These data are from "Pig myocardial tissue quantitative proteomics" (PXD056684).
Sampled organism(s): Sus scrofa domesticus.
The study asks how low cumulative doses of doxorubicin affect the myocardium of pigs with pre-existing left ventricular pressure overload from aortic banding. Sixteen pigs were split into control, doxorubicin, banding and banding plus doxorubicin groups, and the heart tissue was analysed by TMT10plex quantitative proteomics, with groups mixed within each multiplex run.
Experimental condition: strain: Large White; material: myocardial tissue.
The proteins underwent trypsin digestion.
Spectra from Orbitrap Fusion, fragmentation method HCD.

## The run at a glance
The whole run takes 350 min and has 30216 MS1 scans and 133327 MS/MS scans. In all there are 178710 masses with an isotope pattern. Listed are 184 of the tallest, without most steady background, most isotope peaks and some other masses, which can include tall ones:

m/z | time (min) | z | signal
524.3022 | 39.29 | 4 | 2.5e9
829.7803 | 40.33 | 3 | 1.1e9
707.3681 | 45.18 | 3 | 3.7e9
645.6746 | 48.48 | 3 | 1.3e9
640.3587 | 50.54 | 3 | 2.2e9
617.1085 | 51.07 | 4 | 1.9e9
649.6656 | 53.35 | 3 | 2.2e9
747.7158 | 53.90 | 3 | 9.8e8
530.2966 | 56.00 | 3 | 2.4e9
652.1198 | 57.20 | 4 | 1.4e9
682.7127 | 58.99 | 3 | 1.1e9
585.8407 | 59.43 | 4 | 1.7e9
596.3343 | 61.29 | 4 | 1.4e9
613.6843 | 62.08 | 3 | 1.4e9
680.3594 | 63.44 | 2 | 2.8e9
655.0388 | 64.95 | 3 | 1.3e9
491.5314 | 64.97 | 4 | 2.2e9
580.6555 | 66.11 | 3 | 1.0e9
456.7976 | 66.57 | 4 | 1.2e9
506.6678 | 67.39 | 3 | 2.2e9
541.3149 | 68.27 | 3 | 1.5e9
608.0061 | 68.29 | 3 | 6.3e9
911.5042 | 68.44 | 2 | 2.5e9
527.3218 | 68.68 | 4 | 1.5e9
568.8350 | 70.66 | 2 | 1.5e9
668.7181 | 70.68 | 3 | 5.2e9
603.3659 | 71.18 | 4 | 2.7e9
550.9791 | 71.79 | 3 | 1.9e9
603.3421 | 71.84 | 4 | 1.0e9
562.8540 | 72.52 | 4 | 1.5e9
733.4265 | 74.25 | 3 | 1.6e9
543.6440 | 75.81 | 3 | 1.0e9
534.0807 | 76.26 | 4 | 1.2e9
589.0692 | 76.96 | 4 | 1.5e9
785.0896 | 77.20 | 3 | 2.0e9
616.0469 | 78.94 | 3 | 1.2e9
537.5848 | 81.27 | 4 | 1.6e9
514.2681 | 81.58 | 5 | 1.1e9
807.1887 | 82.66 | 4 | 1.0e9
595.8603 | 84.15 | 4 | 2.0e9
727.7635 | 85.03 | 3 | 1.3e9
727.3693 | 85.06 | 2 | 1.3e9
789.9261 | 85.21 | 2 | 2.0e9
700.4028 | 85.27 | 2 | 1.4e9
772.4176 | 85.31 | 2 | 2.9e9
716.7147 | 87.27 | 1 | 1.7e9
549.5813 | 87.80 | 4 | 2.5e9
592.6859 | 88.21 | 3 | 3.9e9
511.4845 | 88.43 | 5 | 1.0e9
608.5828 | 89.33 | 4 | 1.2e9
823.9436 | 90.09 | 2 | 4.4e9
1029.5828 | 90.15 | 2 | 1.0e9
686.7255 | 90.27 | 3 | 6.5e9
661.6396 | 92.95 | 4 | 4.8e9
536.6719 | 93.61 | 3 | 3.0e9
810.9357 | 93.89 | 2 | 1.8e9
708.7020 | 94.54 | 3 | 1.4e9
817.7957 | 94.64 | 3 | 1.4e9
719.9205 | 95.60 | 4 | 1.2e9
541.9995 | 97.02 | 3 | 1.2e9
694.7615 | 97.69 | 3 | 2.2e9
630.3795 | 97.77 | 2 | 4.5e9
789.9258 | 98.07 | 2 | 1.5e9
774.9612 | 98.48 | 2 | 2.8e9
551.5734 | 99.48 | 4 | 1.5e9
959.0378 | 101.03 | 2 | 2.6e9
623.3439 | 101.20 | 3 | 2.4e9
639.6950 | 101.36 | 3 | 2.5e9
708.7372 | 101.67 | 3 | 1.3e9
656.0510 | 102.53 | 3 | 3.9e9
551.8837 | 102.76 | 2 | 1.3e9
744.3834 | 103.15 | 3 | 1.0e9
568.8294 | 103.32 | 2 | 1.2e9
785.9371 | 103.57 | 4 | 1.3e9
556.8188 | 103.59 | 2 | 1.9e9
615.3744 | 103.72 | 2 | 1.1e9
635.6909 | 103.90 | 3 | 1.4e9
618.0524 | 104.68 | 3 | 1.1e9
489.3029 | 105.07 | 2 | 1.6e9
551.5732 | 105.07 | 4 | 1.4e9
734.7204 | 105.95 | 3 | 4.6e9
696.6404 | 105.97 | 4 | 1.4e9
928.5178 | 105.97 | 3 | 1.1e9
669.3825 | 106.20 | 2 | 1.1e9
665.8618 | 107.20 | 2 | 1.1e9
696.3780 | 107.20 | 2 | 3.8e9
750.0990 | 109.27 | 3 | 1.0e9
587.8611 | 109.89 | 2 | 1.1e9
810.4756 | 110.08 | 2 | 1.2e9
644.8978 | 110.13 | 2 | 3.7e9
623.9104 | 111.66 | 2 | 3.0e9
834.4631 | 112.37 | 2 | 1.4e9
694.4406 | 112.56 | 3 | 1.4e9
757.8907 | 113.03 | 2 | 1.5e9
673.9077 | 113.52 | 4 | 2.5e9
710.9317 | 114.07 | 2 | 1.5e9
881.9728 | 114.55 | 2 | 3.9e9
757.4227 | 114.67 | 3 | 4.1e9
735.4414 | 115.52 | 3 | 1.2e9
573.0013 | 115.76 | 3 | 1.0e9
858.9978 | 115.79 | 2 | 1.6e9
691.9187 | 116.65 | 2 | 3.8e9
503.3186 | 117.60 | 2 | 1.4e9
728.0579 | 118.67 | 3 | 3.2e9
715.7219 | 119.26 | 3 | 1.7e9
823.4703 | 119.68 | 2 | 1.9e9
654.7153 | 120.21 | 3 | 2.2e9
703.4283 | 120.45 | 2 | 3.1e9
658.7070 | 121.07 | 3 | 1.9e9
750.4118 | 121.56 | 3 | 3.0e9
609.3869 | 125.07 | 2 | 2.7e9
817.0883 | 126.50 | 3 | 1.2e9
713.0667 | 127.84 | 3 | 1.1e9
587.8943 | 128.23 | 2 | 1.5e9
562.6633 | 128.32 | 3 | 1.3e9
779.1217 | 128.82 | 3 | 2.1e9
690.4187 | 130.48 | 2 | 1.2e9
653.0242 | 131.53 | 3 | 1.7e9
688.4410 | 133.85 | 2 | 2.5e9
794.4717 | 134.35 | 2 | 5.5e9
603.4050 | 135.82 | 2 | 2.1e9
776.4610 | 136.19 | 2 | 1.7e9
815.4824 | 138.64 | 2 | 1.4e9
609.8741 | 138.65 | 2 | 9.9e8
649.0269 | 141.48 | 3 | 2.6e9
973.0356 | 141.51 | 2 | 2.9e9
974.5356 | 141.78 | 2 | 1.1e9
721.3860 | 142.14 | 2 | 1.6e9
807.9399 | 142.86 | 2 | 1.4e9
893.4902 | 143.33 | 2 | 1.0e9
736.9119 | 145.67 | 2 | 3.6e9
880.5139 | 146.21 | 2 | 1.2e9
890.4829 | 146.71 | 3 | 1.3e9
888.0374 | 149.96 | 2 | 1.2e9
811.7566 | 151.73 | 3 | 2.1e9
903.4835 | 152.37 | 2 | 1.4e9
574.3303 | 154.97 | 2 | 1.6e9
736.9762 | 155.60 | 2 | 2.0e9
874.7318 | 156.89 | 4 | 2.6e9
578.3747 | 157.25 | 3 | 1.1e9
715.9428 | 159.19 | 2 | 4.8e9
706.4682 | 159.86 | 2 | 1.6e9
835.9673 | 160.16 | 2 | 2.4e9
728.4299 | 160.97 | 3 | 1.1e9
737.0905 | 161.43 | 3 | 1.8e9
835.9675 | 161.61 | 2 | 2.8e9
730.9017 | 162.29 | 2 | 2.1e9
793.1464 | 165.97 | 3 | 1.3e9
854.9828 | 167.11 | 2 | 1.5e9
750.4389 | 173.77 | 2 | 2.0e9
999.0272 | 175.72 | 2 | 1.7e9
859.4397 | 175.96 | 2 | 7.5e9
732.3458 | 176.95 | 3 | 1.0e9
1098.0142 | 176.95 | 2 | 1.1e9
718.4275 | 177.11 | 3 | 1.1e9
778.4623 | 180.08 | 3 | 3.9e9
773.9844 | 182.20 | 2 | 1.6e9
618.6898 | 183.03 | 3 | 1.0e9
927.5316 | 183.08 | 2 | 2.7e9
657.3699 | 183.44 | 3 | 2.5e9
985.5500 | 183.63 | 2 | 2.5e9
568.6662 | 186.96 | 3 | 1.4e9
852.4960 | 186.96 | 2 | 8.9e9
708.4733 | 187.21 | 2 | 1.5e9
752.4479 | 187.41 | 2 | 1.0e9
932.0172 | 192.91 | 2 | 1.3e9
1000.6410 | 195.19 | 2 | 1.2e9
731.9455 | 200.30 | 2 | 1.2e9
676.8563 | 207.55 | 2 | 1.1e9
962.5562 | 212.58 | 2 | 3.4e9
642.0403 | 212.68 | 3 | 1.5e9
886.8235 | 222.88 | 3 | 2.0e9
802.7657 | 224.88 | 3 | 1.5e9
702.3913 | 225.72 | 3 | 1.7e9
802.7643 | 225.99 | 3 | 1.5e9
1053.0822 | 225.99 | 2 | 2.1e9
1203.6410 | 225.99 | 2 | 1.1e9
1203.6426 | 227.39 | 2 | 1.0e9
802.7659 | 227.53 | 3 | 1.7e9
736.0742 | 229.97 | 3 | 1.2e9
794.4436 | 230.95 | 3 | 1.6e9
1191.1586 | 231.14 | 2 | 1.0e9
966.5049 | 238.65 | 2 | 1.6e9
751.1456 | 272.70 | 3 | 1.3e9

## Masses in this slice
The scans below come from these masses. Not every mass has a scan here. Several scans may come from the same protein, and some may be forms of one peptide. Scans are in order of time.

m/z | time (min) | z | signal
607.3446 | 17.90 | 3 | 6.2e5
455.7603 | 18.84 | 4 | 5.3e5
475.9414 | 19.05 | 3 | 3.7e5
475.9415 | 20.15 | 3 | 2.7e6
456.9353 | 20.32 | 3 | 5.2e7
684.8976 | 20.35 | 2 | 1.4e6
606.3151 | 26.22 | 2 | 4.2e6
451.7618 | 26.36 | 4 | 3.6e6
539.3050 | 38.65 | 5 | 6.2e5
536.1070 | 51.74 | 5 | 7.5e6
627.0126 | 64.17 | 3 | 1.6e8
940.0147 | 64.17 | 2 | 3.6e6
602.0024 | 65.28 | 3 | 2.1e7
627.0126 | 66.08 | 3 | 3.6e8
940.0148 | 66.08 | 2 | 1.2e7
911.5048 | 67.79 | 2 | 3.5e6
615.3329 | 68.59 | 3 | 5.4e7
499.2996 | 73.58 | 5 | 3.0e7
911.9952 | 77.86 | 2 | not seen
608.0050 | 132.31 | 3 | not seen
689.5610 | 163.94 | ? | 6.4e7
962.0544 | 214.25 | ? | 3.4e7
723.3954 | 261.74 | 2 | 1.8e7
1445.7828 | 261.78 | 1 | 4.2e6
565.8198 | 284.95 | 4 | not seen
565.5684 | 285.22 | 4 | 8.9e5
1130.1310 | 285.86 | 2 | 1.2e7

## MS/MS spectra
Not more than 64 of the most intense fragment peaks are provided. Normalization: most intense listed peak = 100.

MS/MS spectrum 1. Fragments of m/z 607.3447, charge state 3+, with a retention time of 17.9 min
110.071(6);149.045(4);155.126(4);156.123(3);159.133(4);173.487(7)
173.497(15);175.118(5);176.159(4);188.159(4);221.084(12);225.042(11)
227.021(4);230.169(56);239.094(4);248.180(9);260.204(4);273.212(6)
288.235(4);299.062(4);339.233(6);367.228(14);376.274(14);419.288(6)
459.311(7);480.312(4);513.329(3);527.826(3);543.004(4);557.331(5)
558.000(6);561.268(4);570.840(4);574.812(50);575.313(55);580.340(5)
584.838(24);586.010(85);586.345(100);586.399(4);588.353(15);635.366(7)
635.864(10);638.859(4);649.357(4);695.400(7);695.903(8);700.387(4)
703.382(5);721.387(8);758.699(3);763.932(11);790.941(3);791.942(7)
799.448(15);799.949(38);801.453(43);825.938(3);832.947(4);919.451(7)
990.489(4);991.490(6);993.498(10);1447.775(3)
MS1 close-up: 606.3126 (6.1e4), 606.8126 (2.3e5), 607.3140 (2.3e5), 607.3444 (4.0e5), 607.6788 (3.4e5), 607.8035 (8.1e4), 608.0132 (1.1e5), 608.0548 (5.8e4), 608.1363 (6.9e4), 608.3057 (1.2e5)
Proposed peptide: [TMT6plex]-HLK[TMT6plex]SEDEM[Oxidation]K[TMT6plex] 0.90
Fragment ions: {"H immonium": 110.07, "tag ion": 230.17, "a1": 339.23, "b1": 367.23, "y1": 376.27, "b3^2": 419.29, "y2-CH4SO": 459.31, "b2": 480.31, "b6^2": 584.84, "precursor-CH4SO^3": 586.01, "precursor-CH4SO^3+i": 586.35, "y3-CH4SO": 588.35, "b7^2": 649.36, "y4-CH4SO": 703.38, "y6-CH4SO": 919.45}

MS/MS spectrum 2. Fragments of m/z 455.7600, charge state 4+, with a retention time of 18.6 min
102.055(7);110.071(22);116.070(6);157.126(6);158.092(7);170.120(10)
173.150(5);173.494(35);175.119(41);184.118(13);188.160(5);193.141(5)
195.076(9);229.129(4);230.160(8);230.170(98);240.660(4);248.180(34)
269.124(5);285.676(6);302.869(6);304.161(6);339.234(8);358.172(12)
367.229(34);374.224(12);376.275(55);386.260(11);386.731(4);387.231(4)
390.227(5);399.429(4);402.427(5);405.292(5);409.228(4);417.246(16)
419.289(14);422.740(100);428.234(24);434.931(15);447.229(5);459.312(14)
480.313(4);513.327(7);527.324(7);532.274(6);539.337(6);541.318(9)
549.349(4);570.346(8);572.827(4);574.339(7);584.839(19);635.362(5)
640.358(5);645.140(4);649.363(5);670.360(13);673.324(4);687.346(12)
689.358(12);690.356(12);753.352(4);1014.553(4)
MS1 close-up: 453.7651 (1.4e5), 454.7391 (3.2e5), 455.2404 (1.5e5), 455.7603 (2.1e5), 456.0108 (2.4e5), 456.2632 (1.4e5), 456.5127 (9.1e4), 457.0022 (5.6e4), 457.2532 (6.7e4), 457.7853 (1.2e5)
The same neutral mass as scan 1, in a different charge state. The peaks in common include that scan's b1, b2, b3^2, b6^2, b7^2 and y1.
Proposed peptide: [TMT6plex]-HLK[TMT6plex]SEDEM[Oxidation]K[TMT6plex] 0.99
Fragment ions: {"E immonium": 102.06, "H immonium": 110.07, "b1^2": 184.12, "tag ion": 230.17, "b2^2": 240.66, "a1": 339.23, "b1": 367.23, "y1": 376.28, "b6^3": 390.23, "b3^2": 419.29, "y2-CH4SO": 459.31, "b2": 480.31, "b5^2": 527.32, "K[TMT6plex]SE internal": 574.34, "b6^2": 584.84, "b7-H2O^2": 640.36, "b7^2": 649.36}

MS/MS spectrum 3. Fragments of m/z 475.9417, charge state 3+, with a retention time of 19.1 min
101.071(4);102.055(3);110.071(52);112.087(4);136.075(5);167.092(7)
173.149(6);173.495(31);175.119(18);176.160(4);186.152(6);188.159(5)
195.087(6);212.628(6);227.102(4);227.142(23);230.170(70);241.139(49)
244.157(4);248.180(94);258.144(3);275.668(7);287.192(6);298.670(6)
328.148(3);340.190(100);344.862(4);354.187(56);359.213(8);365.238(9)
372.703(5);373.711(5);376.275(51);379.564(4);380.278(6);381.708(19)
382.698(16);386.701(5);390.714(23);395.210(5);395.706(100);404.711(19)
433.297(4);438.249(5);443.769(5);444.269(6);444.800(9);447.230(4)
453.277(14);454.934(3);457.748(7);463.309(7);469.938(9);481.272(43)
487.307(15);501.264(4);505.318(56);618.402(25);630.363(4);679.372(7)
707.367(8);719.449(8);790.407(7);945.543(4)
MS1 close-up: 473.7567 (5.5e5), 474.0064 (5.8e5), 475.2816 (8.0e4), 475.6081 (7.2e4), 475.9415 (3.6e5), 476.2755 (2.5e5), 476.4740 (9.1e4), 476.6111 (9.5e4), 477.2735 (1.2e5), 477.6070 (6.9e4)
Proposed peptide: [TMT6plex]-GH[Carbamidomethyl]PETLEK[TMT6plex] 0.90
Fragment ions: {"E immonium": 102.06, "H immonium": 110.07, "PE internal": 227.10, "tag ion": 230.17, "b2^2": 241.14, "y2-H2O^2": 244.16, "b1": 287.19, "PET internal": 328.15, "b4^2": 354.19, "y1": 376.28, "b5-H2O^2": 395.71, "b5^2": 404.71, "a2": 453.28, "precursor-H2O^3": 469.94, "b2": 481.27, "y2-H2O": 487.31, "y2": 505.32, "y3": 618.40, "a4": 679.37, "b4": 707.37, "y4": 719.45, "b5-H2O": 790.41, "y6": 945.54}

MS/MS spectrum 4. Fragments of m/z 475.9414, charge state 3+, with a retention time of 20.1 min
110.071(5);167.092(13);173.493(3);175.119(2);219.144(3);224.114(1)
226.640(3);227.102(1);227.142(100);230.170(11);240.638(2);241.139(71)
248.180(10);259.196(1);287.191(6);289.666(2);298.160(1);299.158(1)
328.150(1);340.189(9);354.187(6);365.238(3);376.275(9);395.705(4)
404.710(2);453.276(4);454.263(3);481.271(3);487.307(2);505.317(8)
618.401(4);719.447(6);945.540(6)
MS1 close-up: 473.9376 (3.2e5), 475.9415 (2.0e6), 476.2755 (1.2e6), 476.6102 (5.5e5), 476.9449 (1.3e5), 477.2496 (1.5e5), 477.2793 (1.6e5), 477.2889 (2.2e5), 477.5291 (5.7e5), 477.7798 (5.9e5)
Same precursor as scan 3. The peaks in common include that scan's b2^2, b4^2, b5^2, y1, y2, y3, y4 and y6.
Proposed peptide: [TMT6plex]-GH[Carbamidomethyl]PETLEK[TMT6plex] 0.90
Fragment ions: {"H immonium": 110.07, "PE internal": 227.10, "tag ion": 230.17, "b2^2": 241.14, "a1": 259.20, "b1": 287.19, "b3^2": 289.67, "PET internal": 328.15, "b4^2": 354.19, "y1": 376.28, "b5-H2O^2": 395.71, "b5^2": 404.71, "a2": 453.28, "b2": 481.27, "y2-H2O": 487.31, "y2": 505.32, "y3": 618.40, "y4": 719.45, "y6": 945.54}

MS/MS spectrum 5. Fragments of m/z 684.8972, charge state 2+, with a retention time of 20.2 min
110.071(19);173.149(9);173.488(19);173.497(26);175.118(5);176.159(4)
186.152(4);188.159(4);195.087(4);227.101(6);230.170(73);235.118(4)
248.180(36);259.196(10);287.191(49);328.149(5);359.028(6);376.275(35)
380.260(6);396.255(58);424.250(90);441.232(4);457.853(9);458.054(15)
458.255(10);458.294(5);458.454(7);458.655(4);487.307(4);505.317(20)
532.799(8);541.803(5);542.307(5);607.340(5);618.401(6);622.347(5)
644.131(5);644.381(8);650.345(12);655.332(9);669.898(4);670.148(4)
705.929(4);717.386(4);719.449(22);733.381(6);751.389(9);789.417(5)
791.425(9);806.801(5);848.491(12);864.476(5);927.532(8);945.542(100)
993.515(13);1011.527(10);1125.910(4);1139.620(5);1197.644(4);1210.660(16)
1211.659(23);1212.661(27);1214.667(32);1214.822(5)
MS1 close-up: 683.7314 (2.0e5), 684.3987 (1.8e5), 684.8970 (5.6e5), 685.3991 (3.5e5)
Against scan 4, the neutral mass is about 57.02 Da lighter. The peaks in common include that scan's b1, y1, y2, y3, y4 and y6. Shifted by that mass: that scan's b2 to 424.25.
Proposed peptide: [TMT6plex]-GHPETLEK[TMT6plex] 0.99
Fragment ions: {"H immonium": 110.07, "PE internal": 227.10, "tag ion": 230.17, "HP internal": 235.12, "a1": 259.20, "b1": 287.19, "PET internal": 328.15, "y1": 376.28, "a2": 396.26, "b2": 424.25, "PETL internal": 441.23, "y2-H2O": 487.31, "y2": 505.32, "y7-H2O^2": 532.80, "y7^2": 541.80, "y7^2+i": 542.31, "y3": 618.40, "a4": 622.35, "b4": 650.35, "y4": 719.45, "b5-H2O": 733.38, "b5": 751.39, "y5": 848.49, "b6": 864.48, "y6-H2O": 927.53, "y6": 945.54, "b7": 993.52}

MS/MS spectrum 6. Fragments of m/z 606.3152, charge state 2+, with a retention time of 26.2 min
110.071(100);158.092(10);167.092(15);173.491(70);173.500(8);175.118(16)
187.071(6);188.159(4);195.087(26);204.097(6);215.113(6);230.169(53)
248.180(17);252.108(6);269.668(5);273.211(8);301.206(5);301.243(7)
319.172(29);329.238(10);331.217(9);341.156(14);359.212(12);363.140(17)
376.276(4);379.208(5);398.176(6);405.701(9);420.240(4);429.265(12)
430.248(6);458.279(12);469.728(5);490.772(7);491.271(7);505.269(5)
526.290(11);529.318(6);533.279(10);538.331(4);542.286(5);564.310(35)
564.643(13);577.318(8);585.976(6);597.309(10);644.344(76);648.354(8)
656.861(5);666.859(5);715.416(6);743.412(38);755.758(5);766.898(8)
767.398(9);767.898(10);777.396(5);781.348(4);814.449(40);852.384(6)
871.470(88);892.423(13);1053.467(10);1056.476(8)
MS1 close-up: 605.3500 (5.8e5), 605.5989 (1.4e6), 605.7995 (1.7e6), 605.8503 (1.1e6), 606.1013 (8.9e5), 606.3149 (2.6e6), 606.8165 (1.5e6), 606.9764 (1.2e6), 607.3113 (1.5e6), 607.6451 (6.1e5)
Proposed peptide: [TMT6plex]-VEADVAGHGQ 0.99
Fragment ions: {"H immonium": 110.07, "GH-CO internal": 167.09, "y2-NH3": 187.07, "GH internal": 195.09, "y2": 204.10, "tag ion": 230.17, "GHG internal": 252.11, "a1": 301.24, "b1": 329.24, "y3": 341.16, "y4": 398.18, "b2": 458.28, "b3": 529.32, "b9^2": 533.28, "precursor-H2O^2": 597.31, "b4": 644.34, "a5": 715.42, "b5": 743.41, "b6": 814.45, "b7": 871.47}

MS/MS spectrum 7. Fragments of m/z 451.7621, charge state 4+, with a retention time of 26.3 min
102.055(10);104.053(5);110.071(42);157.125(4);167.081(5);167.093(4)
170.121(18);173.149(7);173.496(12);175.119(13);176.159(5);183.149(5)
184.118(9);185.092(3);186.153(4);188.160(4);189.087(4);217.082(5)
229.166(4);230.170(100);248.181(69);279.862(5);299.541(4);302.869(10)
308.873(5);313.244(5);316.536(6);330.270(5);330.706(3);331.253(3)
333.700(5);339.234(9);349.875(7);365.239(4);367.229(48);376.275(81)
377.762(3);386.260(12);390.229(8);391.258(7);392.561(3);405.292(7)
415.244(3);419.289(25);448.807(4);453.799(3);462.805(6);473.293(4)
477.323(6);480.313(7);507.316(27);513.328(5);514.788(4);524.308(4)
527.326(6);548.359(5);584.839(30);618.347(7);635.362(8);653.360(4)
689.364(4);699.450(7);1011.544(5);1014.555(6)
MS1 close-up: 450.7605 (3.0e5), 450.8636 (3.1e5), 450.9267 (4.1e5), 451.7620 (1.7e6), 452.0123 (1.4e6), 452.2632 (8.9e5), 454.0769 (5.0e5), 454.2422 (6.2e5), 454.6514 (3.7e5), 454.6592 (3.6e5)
Against scan 2, the neutral mass is about 15.99 Da lighter. Recurring here: that scan's b1, b1^2, b2, b3^2, b5^2, b6^2, b6^3 and y1.
Proposed peptide: [TMT6plex]-HLK[TMT6plex]SEDEMK[TMT6plex] 0.99
Fragment ions: {"E immonium": 102.06, "M immonium": 104.05, "H immonium": 110.07, "b1^2": 184.12, "SE-CO internal": 189.09, "SE internal": 217.08, "tag ion": 230.17, "b3^3": 279.86, "b4^3": 308.87, "a1": 339.23, "b1": 367.23, "y1": 376.28, "b6^3": 390.23, "b3^2": 419.29, "b4-H2O^2": 453.80, "b4^2": 462.81, "b2": 480.31, "y2": 507.32, "b5^2": 527.33, "b6^2": 584.84, "y3-H2O": 618.35, "K[TMT6plex]SED internal": 689.36}

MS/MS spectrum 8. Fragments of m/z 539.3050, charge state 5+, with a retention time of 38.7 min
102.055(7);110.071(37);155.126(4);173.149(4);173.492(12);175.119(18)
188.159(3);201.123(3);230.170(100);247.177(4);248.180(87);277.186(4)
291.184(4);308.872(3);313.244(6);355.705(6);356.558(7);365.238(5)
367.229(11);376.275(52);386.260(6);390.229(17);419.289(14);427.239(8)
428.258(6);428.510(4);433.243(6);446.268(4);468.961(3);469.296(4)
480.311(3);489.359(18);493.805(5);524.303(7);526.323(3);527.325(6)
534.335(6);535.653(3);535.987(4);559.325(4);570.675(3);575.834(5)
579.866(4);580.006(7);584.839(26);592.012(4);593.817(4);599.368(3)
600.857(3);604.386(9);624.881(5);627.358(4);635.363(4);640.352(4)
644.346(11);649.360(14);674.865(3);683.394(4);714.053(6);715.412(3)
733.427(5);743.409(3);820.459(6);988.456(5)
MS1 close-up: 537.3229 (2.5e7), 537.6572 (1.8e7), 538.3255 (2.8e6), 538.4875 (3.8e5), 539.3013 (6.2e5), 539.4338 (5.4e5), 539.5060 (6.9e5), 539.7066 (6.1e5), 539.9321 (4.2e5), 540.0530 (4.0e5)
Against scan 1, this peptide measures about 872.48 Da heavier. Recurring here: that scan's b1, b2, b3^2, b6^2, b7^2 and y1.
Proposed peptide: [TMT6plex]-HLK[TMT6plex]SEDEM[Oxidation]K[TMT6plex]ASEDLK[TMT6plex] 0.99
Fragment ions: {"E immonium": 102.06, "H immonium": 110.07, "tag ion": 230.17, "b4^3": 308.87, "b1": 367.23, "y1": 376.28, "b6^3": 390.23, "b3^2": 419.29, "b7^3": 433.24, "b2": 480.31, "y2": 489.36, "b5^2": 527.33, "b6-H2O^2": 575.83, "b6^2": 584.84, "y3": 604.39, "y7^2": 624.88, "b7-H2O^2": 640.35, "b7^2": 649.36, "y4-H2O": 715.41, "y4": 733.43, "y5": 820.46}

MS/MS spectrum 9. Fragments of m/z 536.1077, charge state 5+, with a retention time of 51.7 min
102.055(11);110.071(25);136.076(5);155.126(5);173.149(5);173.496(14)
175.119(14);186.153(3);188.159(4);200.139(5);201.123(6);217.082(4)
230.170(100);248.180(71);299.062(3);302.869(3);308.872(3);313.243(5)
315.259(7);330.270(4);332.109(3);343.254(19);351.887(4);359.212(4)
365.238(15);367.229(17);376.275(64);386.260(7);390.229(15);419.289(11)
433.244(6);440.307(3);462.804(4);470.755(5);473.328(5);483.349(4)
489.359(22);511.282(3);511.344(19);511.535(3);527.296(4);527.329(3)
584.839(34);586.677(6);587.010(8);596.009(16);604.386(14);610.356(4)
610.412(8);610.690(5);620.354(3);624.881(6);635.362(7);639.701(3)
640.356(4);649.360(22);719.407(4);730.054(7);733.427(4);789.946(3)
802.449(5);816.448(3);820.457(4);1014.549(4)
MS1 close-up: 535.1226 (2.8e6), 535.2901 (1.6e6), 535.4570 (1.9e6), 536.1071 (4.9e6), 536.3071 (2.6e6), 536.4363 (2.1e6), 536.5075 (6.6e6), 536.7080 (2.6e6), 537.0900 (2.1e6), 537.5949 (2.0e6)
Against scan 8, this peptide measures about 15.99 Da lighter. Shared peaks include that scan's b7^2, b7^3, y1, y2, y3, y4, y5 and y7^2.
Proposed peptide: [TMT6plex]-HLK[TMT6plex]SEDEMK[TMT6plex]ASEDLK[TMT6plex] 0.99
Fragment ions: {"E immonium": 102.06, "H immonium": 110.07, "SE internal": 217.08, "tag ion": 230.17, "b4^3": 308.87, "SED internal": 332.11, "b5^3": 351.89, "b1": 367.23, "y1": 376.28, "b6^3": 390.23, "b3^2": 419.29, "b7^3": 433.24, "b4^2": 462.80, "y2": 489.36, "b5^2": 527.33, "b6^2": 584.84, "b9^3": 596.01, "y3": 604.39, "y7^2": 624.88, "b7-H2O^2": 640.36, "b7^2": 649.36, "b13^3": 730.05, "y4": 733.43, "y5-H2O": 802.45, "y5": 820.46}

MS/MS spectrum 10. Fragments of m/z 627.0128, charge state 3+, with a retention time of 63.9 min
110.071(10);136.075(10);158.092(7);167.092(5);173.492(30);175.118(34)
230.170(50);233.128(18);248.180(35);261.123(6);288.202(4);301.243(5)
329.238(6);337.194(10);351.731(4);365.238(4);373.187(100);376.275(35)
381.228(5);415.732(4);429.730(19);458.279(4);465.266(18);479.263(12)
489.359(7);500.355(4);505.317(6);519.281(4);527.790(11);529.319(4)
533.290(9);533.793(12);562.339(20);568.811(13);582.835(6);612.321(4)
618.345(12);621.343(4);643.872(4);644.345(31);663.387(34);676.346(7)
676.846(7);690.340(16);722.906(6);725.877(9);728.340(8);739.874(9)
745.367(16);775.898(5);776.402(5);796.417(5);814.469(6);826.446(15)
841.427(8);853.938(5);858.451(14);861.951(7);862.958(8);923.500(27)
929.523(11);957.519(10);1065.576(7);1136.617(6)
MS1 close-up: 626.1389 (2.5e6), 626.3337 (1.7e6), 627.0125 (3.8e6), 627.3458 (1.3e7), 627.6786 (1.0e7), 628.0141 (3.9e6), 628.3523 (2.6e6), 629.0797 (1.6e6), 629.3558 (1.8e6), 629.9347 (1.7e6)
Against scan 6, the neutral mass is about 667.40 Da heavier. The peaks in common include scan 6's b1, b2, b3 and b4. Shifted by that mass: scan 6's y4 to 1065.58 (y9 here).
Proposed peptide: [TMT6plex]-VEADVAGH[Carbamidomethyl]GQEVLIR 0.70 / other 0.30
Fragment ions: {"H immonium": 110.07, "y1-NH3": 158.09, "y1": 175.12, "tag ion": 230.17, "y2": 288.20, "a1": 301.24, "b1": 329.24, "b2": 458.28, "y4": 500.36, "b3": 529.32, "y10^2": 568.81, "y11^2": 618.35, "b4": 644.35, "b11^2": 690.34, "b12^2": 739.87, "y14^2": 775.90, "y14^2+i": 776.40, "b13^2": 796.42, "y7": 814.47, "y9": 1065.58, "y10": 1136.62}

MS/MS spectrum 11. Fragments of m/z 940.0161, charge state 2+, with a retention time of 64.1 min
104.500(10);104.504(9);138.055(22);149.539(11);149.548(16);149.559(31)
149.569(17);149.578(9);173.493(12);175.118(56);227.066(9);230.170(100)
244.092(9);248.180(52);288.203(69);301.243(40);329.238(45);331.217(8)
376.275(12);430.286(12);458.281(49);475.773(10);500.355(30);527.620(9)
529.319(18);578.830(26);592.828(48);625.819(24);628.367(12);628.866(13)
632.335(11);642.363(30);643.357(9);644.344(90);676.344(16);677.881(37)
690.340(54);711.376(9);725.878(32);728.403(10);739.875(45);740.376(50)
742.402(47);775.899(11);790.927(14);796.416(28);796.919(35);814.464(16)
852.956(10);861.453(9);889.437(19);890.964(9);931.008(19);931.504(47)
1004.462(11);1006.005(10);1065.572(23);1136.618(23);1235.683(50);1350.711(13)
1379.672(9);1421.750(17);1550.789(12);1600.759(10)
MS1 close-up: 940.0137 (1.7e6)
Relative to scan 6, the neutral mass is about 667.40 Da heavier. Shared peaks include scan 6's b1, b2, b3 and b4.
Proposed peptide: [TMT6plex]-VEADVAGH[Carbamidomethyl]GQEVLIR 0.70 / other 0.30
Fragment ions: {"y1": 175.12, "tag ion": 230.17, "y2": 288.20, "a1": 301.24, "b1": 329.24, "a2": 430.29, "b2": 458.28, "y4": 500.36, "b3": 529.32, "b10^2": 625.82, "b4": 644.34, "b11^2": 690.34, "y13^2": 711.38, "b12^2": 739.88, "b12^2+i": 740.38, "y14^2": 775.90, "b13^2": 796.42, "b13^2+i": 796.92, "b14^2": 852.96, "precursor-H2O^2": 931.01, "precursor-NH3^2": 931.50, "y10": 1136.62, "y11": 1235.68, "y12": 1350.71, "b11": 1379.67, "y13": 1421.75, "y14": 1550.79}

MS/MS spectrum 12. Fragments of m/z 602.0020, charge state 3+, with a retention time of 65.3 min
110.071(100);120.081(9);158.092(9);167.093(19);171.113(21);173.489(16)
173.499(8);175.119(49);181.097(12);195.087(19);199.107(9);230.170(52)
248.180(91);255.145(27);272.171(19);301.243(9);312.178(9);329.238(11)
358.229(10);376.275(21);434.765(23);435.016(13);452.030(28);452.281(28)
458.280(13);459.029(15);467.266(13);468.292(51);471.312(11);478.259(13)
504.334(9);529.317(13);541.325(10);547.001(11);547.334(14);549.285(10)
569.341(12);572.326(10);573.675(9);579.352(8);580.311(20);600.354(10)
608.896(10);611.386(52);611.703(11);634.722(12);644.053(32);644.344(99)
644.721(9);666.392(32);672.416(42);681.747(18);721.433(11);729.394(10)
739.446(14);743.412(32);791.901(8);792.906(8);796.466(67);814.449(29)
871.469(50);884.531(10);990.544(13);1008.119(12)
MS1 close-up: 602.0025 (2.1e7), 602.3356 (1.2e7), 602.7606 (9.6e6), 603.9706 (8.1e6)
Relative to scan 6, this peptide measures about 592.37 Da heavier. The peaks in common include that scan's b1, b2, b3, b4, b5, b6 and b7. Moved by the same mass: scan 6's y2 to 796.47 (y7 here), y4 to 990.54 (y9 here).
Proposed peptide: [TMT6plex]-VEADVAGHGQE[Dehydrated]VLIR 0.85 / other 0.15
Fragment ions: {"H immonium": 110.07, "y1-NH3": 158.09, "GH-CO internal": 167.09, "VA internal": 171.11, "y1": 175.12, "GH internal": 195.09, "tag ion": 230.17, "a1": 301.24, "b1": 329.24, "b2": 458.28, "y8^2": 467.27, "b3": 529.32, "y5": 611.39, "b4": 644.34, "y6-H2O": 721.43, "y6": 739.45, "b5": 743.41, "y7": 796.47, "b6": 814.45, "b7": 871.47, "y9": 990.54}

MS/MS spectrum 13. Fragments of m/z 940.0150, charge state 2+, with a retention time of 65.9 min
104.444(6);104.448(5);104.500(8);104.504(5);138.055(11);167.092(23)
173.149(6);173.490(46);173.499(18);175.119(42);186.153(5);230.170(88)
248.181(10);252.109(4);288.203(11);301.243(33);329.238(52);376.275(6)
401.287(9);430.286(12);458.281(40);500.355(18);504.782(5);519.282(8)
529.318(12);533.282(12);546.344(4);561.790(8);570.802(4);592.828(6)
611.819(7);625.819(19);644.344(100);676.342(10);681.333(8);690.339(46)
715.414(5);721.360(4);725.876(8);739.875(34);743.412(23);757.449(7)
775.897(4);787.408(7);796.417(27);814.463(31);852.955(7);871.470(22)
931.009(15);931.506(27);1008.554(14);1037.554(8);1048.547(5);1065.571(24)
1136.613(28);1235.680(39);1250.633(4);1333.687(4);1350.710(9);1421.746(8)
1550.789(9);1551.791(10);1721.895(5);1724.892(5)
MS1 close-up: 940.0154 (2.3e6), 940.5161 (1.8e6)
Relative to scan 12, the neutral mass is about 75.03 Da heavier. Shared peaks include that scan's b1, b2, b3, b4, b5, b7 and y1. Moved by the same mass, divided by the ion's charge: that scan's y8^2 to 504.78.
Proposed peptide: [TMT6plex]-VEADVAGH[Carbamidomethyl]GQEVLIR 0.75 / other 0.25
Fragment ions: {"y1": 175.12, "tag ion": 230.17, "GH[Carbamidomethyl] internal": 252.11, "y2": 288.20, "a1": 301.24, "b1": 329.24, "y3": 401.29, "a2": 430.29, "b2": 458.28, "y4": 500.36, "y8^2": 504.78, "b3": 529.32, "b8^2": 533.28, "b9^2": 561.79, "b10^2": 625.82, "b4": 644.34, "b11-H2O^2": 681.33, "b11^2": 690.34, "a5": 715.41, "b12^2": 739.88, "b5": 743.41, "y6": 757.45, "y14^2": 775.90, "b13-H2O^2": 787.41, "b13^2": 796.42, "b14^2": 852.96, "b7": 871.47, "precursor-H2O^2": 931.01, "precursor-NH3^2": 931.51, "y8": 1008.55, "y9-NH3": 1048.55, "y10": 1136.61, "y11": 1235.68, "b10": 1250.63, "y12-NH3": 1333.69, "y12": 1350.71, "y13": 1421.75, "y14": 1550.79, "y14+i": 1551.79}

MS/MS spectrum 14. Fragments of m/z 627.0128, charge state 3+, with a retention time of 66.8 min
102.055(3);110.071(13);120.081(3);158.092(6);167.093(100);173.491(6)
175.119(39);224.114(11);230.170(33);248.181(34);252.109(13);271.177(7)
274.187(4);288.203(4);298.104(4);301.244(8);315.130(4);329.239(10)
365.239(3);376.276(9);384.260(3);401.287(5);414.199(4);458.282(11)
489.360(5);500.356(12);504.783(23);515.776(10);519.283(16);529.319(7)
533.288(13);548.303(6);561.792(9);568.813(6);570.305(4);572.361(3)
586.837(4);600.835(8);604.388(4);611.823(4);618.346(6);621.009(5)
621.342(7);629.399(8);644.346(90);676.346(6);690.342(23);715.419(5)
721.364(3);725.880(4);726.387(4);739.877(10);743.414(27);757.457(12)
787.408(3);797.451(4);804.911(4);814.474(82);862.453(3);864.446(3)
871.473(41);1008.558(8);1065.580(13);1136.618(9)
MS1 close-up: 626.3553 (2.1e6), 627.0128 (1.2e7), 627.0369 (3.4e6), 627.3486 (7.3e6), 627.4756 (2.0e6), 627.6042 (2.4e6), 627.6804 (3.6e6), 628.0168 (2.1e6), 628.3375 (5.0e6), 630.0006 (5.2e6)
Relative to scan 12, this peptide measures about 75.03 Da heavier. Recurring here: scan 12's b1, b2, b3, b4, b5, b7 and y1. Moved by the same mass, divided by the ion's charge: scan 12's y6 to 814.47 (y7 here), y8^2 to 504.78, y9 to 1065.58.
Proposed peptide: [TMT6plex]-VEADVAGH[Carbamidomethyl]GQEVLIR 0.90
Fragment ions: {"E immonium": 102.06, "H immonium": 110.07, "y1-NH3": 158.09, "y1": 175.12, "GH[Carbamidomethyl]-CO internal": 224.11, "tag ion": 230.17, "GH[Carbamidomethyl] internal": 252.11, "y2-NH3": 271.18, "y2": 288.20, "a1": 301.24, "GQE internal": 315.13, "b1": 329.24, "y3-NH3": 384.26, "y3": 401.29, "GQEV internal": 414.20, "b2": 458.28, "y4": 500.36, "y8^2": 504.78, "b3": 529.32, "b9^2": 561.79, "y10^2": 568.81, "y11^2": 618.35, "precursor-H2O^3": 621.01, "precursor-NH3^3": 621.34, "y5": 629.40, "b4": 644.35, "b11^2": 690.34, "a5": 715.42, "b12^2": 739.88, "b5": 743.41, "y6": 757.46, "b13-H2O^2": 787.41, "y7-NH3": 797.45, "y7": 814.47, "b7": 871.47, "y8": 1008.56, "y9": 1065.58, "y10": 1136.62}

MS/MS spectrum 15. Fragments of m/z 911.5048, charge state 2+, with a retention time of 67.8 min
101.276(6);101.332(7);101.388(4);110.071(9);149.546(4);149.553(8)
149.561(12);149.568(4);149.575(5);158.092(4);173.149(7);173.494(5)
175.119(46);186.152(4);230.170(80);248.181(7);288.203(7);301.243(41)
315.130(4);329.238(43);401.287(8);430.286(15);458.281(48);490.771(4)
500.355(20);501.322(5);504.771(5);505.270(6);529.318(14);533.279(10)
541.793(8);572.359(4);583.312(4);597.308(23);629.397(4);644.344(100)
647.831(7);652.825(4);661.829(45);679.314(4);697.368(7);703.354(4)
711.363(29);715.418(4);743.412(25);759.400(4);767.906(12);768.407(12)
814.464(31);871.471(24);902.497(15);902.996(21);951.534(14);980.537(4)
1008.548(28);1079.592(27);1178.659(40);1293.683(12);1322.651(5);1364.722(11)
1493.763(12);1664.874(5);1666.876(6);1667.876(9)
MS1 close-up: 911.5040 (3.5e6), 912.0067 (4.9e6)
Compared with scan 14, this peptide measures about 57.02 Da lighter. Recurring here: scan 14's b4, b5, b7, y1, y2, y3, y4 and y5. Moved by the same mass, divided by the ion's charge: scan 14's b9^2 to 533.28, b11^2 to 661.83, b12^2 to 711.36, y8 to 951.53, y10 to 1079.59.
Proposed peptide: [TMT6plex]-VEADVAGHGQEVLIR 0.99
Fragment ions: {"H immonium": 110.07, "y1-NH3": 158.09, "y1": 175.12, "tag ion": 230.17, "y2": 288.20, "a1": 301.24, "GQE internal": 315.13, "b1": 329.24, "y3": 401.29, "a2": 430.29, "b2": 458.28, "y4": 500.36, "a3": 501.32, "b8^2": 504.77, "b3": 529.32, "b9^2": 533.28, "b10^2": 597.31, "y5": 629.40, "b4": 644.34, "b11-H2O^2": 652.83, "b11^2": 661.83, "b12^2": 711.36, "a5": 715.42, "b5": 743.41, "b13-NH3^2": 759.40, "b13^2": 767.91, "b13^2+i": 768.41, "b7": 871.47, "precursor-H2O^2": 902.50, "precursor-NH3^2": 903.00, "y8": 951.53, "y10": 1079.59, "y11": 1178.66, "y12": 1293.68, "b11": 1322.65, "y13": 1364.72, "y14": 1493.76}

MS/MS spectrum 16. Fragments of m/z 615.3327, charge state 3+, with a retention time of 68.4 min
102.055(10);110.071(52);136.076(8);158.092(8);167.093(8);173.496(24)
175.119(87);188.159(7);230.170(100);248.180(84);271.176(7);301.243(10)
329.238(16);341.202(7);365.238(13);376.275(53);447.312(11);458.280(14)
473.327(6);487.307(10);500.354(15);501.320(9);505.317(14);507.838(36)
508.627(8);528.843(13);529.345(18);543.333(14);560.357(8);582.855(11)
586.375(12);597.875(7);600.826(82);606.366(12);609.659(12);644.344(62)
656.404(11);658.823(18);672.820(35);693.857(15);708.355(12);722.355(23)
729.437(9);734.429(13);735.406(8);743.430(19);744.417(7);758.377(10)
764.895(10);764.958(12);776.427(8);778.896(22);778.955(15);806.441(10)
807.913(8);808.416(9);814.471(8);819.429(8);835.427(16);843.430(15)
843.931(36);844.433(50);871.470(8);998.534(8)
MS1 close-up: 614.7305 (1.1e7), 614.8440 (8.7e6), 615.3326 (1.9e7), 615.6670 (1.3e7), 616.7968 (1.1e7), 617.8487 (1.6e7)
Against scan 15, the neutral mass is about 21.98 Da heavier. Recurring here: scan 15's b1, b2, b4, b7, y1 and y4. Moved by the same mass, divided by the ion's charge: scan 15's b11^2 to 672.82, b12^2 to 722.36, b13^2 to 778.90.
Proposed peptide: [TMT6plex]-VEADVAGHGQEVLIR, carrying a sodium ion in place of a proton (+21.982 Da) at an undetermined site 0.90
Fragment ions: {"E immonium": 102.06, "H immonium": 110.07, "y1-NH3": 158.09, "y1": 175.12, "tag ion": 230.17, "y2-NH3": 271.18, "a1": 301.24, "b1": 329.24, "b2": 458.28, "y4": 500.35, "a3": 501.32, "y11^2": 600.83, "precursor-NH3^3": 609.66, "b4": 644.34, "b11^2": 672.82, "y13^2": 693.86, "b12^2": 722.36, "y14^2": 758.38, "b13^2": 778.90, "y7-NH3": 819.43, "b7": 871.47}

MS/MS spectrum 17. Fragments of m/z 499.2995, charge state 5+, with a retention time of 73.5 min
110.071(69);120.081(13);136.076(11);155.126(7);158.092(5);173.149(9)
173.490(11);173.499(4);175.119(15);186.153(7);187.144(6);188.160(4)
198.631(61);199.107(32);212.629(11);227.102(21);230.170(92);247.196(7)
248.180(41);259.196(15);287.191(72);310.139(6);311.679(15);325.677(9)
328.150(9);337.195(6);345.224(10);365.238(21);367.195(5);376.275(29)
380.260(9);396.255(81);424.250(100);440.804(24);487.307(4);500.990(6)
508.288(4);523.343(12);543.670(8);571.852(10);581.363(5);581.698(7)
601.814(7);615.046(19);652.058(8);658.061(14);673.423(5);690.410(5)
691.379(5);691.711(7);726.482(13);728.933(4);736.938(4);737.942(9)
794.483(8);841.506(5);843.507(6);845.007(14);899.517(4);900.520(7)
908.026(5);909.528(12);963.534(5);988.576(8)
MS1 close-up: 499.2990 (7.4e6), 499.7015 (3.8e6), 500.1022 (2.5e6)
Against scan 5, this peptide measures about 1123.68 Da heavier. The peaks in common include scan 5's b1, b2 and y1.
Proposed peptide: [TMT6plex]-GHPETLEK[TMT6plex]FDK[TMT6plex]FK[TMT6plex] 0.99
Fragment ions: {"H immonium": 110.07, "F immonium": 120.08, "PE-CO internal": 199.11, "b2^2": 212.63, "PE internal": 227.10, "tag ion": 230.17, "a1": 259.20, "b1": 287.19, "PET-H2O internal": 310.14, "b4^2": 325.68, "PET internal": 328.15, "b5-H2O^2": 367.20, "y1": 376.28, "a2": 396.26, "b2": 424.25, "y3^2": 440.80, "EK[TMT6plex] internal": 487.31, "y2": 523.34, "y7^3": 543.67, "y5^2": 571.85, "y8^3": 581.36, "y8^3+i": 581.70, "y9^3": 615.05, "y10^3": 658.06, "y11^3": 690.41}

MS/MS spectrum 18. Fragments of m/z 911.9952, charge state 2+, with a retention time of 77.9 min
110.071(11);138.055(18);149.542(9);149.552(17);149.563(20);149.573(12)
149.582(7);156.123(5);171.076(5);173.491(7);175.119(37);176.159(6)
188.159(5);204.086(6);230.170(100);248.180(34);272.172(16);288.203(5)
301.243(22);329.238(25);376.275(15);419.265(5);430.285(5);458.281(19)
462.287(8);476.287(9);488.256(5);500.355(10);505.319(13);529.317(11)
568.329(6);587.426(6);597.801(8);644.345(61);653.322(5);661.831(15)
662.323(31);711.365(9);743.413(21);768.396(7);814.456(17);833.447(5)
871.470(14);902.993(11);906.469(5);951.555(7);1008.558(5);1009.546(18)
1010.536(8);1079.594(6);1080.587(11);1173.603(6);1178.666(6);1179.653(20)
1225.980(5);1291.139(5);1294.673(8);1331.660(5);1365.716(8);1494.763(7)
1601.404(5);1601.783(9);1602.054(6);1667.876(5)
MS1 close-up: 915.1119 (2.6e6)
Against scan 15, the neutral mass is about 0.98 Da heavier. Shared peaks include that scan's b2, b3, b4, b5, b7, y1, y2 and y4. Moved by the same mass, divided by the ion's charge: scan 15's b10^2 to 597.80, b11^2 to 662.32, b13^2 to 768.40, y10 to 1080.59, y11 to 1179.65.
Proposed peptide: [TMT6plex]-VEADVAGHGQ[Deamidated]EVLIR 0.95
Fragment ions: {"H immonium": 110.07, "y1": 175.12, "tag ion": 230.17, "y2": 288.20, "a1": 301.24, "b1": 329.24, "a2": 430.29, "b2": 458.28, "y4": 500.36, "b3": 529.32, "b10^2": 597.80, "b4": 644.35, "b11-H2O^2": 653.32, "b11^2": 662.32, "b5": 743.41, "b13^2": 768.40, "b6": 814.46, "b7": 871.47, "precursor-H2O^2": 902.99, "y9": 1009.55, "y10": 1080.59, "y11": 1179.65, "y12": 1294.67, "y13": 1365.72, "y14": 1494.76}

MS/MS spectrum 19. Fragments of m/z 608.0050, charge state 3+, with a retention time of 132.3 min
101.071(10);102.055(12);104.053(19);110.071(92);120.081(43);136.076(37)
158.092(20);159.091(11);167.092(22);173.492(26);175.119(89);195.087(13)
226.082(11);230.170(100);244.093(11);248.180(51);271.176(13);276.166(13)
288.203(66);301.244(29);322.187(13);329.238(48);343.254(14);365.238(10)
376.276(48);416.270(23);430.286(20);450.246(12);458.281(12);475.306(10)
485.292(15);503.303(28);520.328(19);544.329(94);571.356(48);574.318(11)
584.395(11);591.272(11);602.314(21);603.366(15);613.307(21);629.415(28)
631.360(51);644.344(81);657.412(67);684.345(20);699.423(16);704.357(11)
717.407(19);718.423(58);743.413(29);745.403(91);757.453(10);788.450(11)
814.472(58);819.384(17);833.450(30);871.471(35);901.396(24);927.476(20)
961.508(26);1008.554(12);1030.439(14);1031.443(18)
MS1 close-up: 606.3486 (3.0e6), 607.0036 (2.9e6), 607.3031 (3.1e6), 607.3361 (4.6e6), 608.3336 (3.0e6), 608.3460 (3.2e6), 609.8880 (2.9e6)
The same neutral mass as scan 15, at another charge, but 65 min later. Shared peaks include scan 15's b1, b2, b4, b5, b7, y1 and y2.
Proposed peptide: [TMT6plex]-VEADVAGHGQEVLIR 0.99
Fragment ions: {"Q immonium": 101.07, "E immonium": 102.06, "H immonium": 110.07, "y1-NH3": 158.09, "y1": 175.12, "tag ion": 230.17, "y2-NH3": 271.18, "y2": 288.20, "a1": 301.24, "b1": 329.24, "a2": 430.29, "b2": 458.28, "b4": 644.34, "b5": 743.41, "y6": 757.45, "y7": 814.47, "b7": 871.47, "y9": 1008.55}
Probably co-isolated: [TMT6plex]-VTNLMEGC[Carbamidomethyl]AYQFR, charge 3, m/z 606.63; its peaks: y2 322.19, y3 450.25, b3 544.33, y4 613.31, b4 657.41, y5 684.35, b5 788.45, y7 901.40, y8 1030.44

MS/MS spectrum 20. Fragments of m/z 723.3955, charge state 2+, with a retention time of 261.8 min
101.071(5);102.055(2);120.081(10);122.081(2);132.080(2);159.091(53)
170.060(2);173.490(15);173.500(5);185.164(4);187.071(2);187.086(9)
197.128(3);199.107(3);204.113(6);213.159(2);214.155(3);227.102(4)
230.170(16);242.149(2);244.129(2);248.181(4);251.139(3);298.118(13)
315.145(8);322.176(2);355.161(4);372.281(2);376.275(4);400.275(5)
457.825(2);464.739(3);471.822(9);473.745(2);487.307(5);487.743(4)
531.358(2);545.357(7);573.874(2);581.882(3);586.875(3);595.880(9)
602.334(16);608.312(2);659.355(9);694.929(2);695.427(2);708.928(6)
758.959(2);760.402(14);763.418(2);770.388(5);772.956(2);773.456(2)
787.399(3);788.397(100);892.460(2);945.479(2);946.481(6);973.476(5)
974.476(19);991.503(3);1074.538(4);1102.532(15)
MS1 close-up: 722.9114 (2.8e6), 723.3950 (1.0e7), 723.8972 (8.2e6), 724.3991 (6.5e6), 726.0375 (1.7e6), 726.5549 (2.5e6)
Proposed peptide: [TMT6plex]-GLSDGEWQLVL 0.99
Fragment ions: {"Q immonium": 101.07, "E immonium": 102.06, "W immonium": 159.09, "GE internal": 187.07, "y2-H2O": 213.16, "QL-CO internal": 214.16, "tag ion": 230.17, "QL internal": 242.15, "WQ internal": 315.15, "a2": 372.28, "b2": 400.28, "b3": 487.31, "b4": 602.33, "b5": 659.36, "a6": 760.40, "b6-H2O": 770.39, "b6": 788.40, "a7": 946.48, "b7": 974.48, "a8": 1074.54, "b8": 1102.53}

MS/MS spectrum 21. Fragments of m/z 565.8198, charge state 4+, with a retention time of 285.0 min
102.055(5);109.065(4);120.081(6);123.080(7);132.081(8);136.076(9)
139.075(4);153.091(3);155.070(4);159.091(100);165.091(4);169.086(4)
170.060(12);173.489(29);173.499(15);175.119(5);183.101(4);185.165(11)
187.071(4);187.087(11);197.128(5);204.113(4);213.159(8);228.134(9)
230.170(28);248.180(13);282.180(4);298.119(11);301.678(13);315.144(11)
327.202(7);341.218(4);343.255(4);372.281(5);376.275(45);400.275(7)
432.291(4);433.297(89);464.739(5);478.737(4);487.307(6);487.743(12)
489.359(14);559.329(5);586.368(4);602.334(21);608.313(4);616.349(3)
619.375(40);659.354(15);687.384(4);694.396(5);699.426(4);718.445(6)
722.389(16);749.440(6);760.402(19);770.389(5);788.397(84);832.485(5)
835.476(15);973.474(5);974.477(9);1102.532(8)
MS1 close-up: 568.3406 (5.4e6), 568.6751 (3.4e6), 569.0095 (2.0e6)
Proposed peptide: [TMT6plex]-GLSDGEWQLVLNVWGK[TMT6plex] at M+1 0.99
Fragment ions: {"E immonium": 102.06, "W immonium": 159.09, "LV-CO internal": 185.17, "GE internal": 187.07, "LV internal": 213.16, "LN internal": 228.13, "tag ion": 230.17, "y3-NH3^2": 301.68, "WQ internal": 315.14, "VLN internal": 327.20, "QLV internal": 341.22, "a2": 372.28, "y1": 376.28, "b2": 400.28, "y2": 433.30, "b3": 487.31, "b4": 602.33, "y3": 619.38, "b5": 659.35, "y4": 718.45, "a6": 760.40, "b6-H2O": 770.39, "b6": 788.40, "y5": 832.49, "b7": 974.48, "b8": 1102.53}

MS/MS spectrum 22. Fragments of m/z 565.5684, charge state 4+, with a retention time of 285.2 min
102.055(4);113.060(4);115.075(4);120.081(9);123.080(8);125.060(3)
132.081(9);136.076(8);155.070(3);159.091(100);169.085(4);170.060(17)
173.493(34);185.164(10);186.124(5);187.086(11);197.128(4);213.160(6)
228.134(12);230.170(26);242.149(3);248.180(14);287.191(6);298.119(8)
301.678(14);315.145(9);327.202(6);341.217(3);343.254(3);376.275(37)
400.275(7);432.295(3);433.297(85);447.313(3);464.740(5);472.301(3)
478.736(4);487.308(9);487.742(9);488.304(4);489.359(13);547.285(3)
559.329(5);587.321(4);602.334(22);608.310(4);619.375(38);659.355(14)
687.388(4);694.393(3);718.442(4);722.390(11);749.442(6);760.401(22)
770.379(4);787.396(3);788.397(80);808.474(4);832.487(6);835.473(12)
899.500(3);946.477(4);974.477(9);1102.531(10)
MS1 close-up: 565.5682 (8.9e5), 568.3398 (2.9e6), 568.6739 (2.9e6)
Relative to scan 20, the neutral mass is about 813.47 Da heavier. The peaks in common include that scan's b2, b3, b4, b5, b6, b7 and b8.
Proposed peptide: [TMT6plex]-GLSDGEWQLVLNVWGK[TMT6plex] 0.99
Fragment ions: {"E immonium": 102.06, "W immonium": 159.09, "LV-CO internal": 185.16, "LV internal": 213.16, "LN internal": 228.13, "tag ion": 230.17, "QL internal": 242.15, "b1": 287.19, "y3-NH3^2": 301.68, "WQ internal": 315.15, "VLN internal": 327.20, "QLV internal": 341.22, "y1": 376.28, "b2": 400.28, "y2": 433.30, "b3": 487.31, "b4": 602.33, "y3": 619.38, "b5": 659.36, "y4": 718.44, "a6": 760.40, "b6": 788.40, "y5": 832.49, "a7": 946.48, "b7": 974.48, "b8": 1102.53}

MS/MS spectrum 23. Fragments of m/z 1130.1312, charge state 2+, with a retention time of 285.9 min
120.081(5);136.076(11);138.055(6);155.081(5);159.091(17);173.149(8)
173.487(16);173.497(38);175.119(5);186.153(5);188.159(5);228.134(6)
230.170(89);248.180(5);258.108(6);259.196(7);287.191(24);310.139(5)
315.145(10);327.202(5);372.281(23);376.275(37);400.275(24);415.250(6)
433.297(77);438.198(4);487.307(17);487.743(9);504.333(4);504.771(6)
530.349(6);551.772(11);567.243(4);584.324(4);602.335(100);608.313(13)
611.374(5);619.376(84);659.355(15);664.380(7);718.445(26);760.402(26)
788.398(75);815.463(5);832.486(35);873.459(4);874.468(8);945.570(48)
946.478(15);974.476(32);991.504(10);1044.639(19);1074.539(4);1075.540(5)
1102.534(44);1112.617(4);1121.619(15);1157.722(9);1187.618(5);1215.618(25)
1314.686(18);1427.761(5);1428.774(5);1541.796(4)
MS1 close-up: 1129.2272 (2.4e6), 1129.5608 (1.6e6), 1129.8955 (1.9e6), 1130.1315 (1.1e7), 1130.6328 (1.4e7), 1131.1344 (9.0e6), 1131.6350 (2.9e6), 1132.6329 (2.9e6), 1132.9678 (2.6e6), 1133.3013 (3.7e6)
Same neutral mass as scan 22, at another charge. Recurring here: that scan's b6, b7, b8, y1, y2, y3, y4 and y5.
Proposed peptide: [TMT6plex]-GLSDGEWQLVLNVWGK[TMT6plex] 0.99
Fragment ions: {"W immonium": 159.09, "LN internal": 228.13, "tag ion": 230.17, "a1": 259.20, "b1": 287.19, "WQ internal": 315.15, "VLN internal": 327.20, "a2": 372.28, "y1": 376.28, "b2": 400.28, "y2": 433.30, "b3": 487.31, "b4-H2O": 584.32, "b4": 602.34, "y3": 619.38, "b5": 659.36, "y4": 718.45, "a6": 760.40, "b6": 788.40, "y5-NH3": 815.46, "y5": 832.49, "y6": 945.57, "a7": 946.48, "b7": 974.48, "y7": 1044.64, "a8": 1074.54, "a8+i": 1075.54, "b8": 1102.53, "precursor-NH3^2": 1121.62, "y8": 1157.72, "a9": 1187.62, "b9": 1215.62, "b10": 1314.69, "b11": 1427.76, "b11+i": 1428.77}

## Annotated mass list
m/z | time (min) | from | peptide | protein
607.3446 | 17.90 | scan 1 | [TMT6plex]-HLK[TMT6plex]SEDEM[Oxidation]K[TMT6plex] | MB
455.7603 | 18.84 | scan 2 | [TMT6plex]-HLK[TMT6plex]SEDEM[Oxidation]K[TMT6plex] | MB
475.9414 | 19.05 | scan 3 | [TMT6plex]-GH[Carbamidomethyl]PETLEK[TMT6plex] | MB
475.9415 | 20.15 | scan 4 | [TMT6plex]-GH[Carbamidomethyl]PETLEK[TMT6plex] | MB
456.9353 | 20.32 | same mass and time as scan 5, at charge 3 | [TMT6plex]-GHPETLEK[TMT6plex] | MB
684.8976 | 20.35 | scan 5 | [TMT6plex]-GHPETLEK[TMT6plex] | MB
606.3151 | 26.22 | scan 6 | [TMT6plex]-VEADVAGHGQ | MB
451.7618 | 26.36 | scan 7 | [TMT6plex]-HLK[TMT6plex]SEDEMK[TMT6plex] | MB
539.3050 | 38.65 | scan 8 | [TMT6plex]-HLK[TMT6plex]SEDEM[Oxidation]K[TMT6plex]ASEDLK[TMT6plex] | MB
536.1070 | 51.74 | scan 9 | [TMT6plex]-HLK[TMT6plex]SEDEMK[TMT6plex]ASEDLK[TMT6plex] | MB
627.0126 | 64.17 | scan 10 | [TMT6plex]-VEADVAGH[Carbamidomethyl]GQEVLIR (uncertain) | MB, if the peptide is right
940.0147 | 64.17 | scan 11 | [TMT6plex]-VEADVAGH[Carbamidomethyl]GQEVLIR (uncertain) | MB, if the peptide is right
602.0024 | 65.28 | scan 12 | [TMT6plex]-VEADVAGHGQE[Dehydrated]VLIR | MB
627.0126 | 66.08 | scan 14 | [TMT6plex]-VEADVAGH[Carbamidomethyl]GQEVLIR | MB
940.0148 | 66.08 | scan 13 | [TMT6plex]-VEADVAGH[Carbamidomethyl]GQEVLIR (uncertain) | MB, if the peptide is right
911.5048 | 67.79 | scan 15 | [TMT6plex]-VEADVAGHGQEVLIR | MB
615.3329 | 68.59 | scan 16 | [TMT6plex]-VEADVAGHGQEVLIR + a sodium ion in place of a proton (+21.982 Da) (site open) | MB
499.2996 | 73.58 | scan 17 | [TMT6plex]-GHPETLEK[TMT6plex]FDK[TMT6plex]FK[TMT6plex] | MB
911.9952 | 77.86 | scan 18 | [TMT6plex]-VEADVAGHGQ[Deamidated]EVLIR | MB
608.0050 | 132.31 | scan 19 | [TMT6plex]-VEADVAGHGQEVLIR | MB
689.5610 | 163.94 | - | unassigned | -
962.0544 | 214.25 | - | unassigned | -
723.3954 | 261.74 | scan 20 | [TMT6plex]-GLSDGEWQLVL | MB
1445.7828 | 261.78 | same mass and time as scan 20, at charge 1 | [TMT6plex]-GLSDGEWQLVL | MB
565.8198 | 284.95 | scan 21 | [TMT6plex]-GLSDGEWQLVLNVWGK[TMT6plex] at M+1 | MB
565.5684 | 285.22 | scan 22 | [TMT6plex]-GLSDGEWQLVLNVWGK[TMT6plex] | MB
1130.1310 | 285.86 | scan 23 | [TMT6plex]-GLSDGEWQLVLNVWGK[TMT6plex] | MB

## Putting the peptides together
- Scans 1, 2, 3, 4, 5, 6, 7, 8, 9, 12, 14, 15, 16, 17, 18, 19, 20, 21, 22 and 23: 8 peptides of Myoglobin (MB, P02189). These scans cover residues 2-32 and 36-63 of its 154 residues. Scans 10, 11 and 13 may belong here too.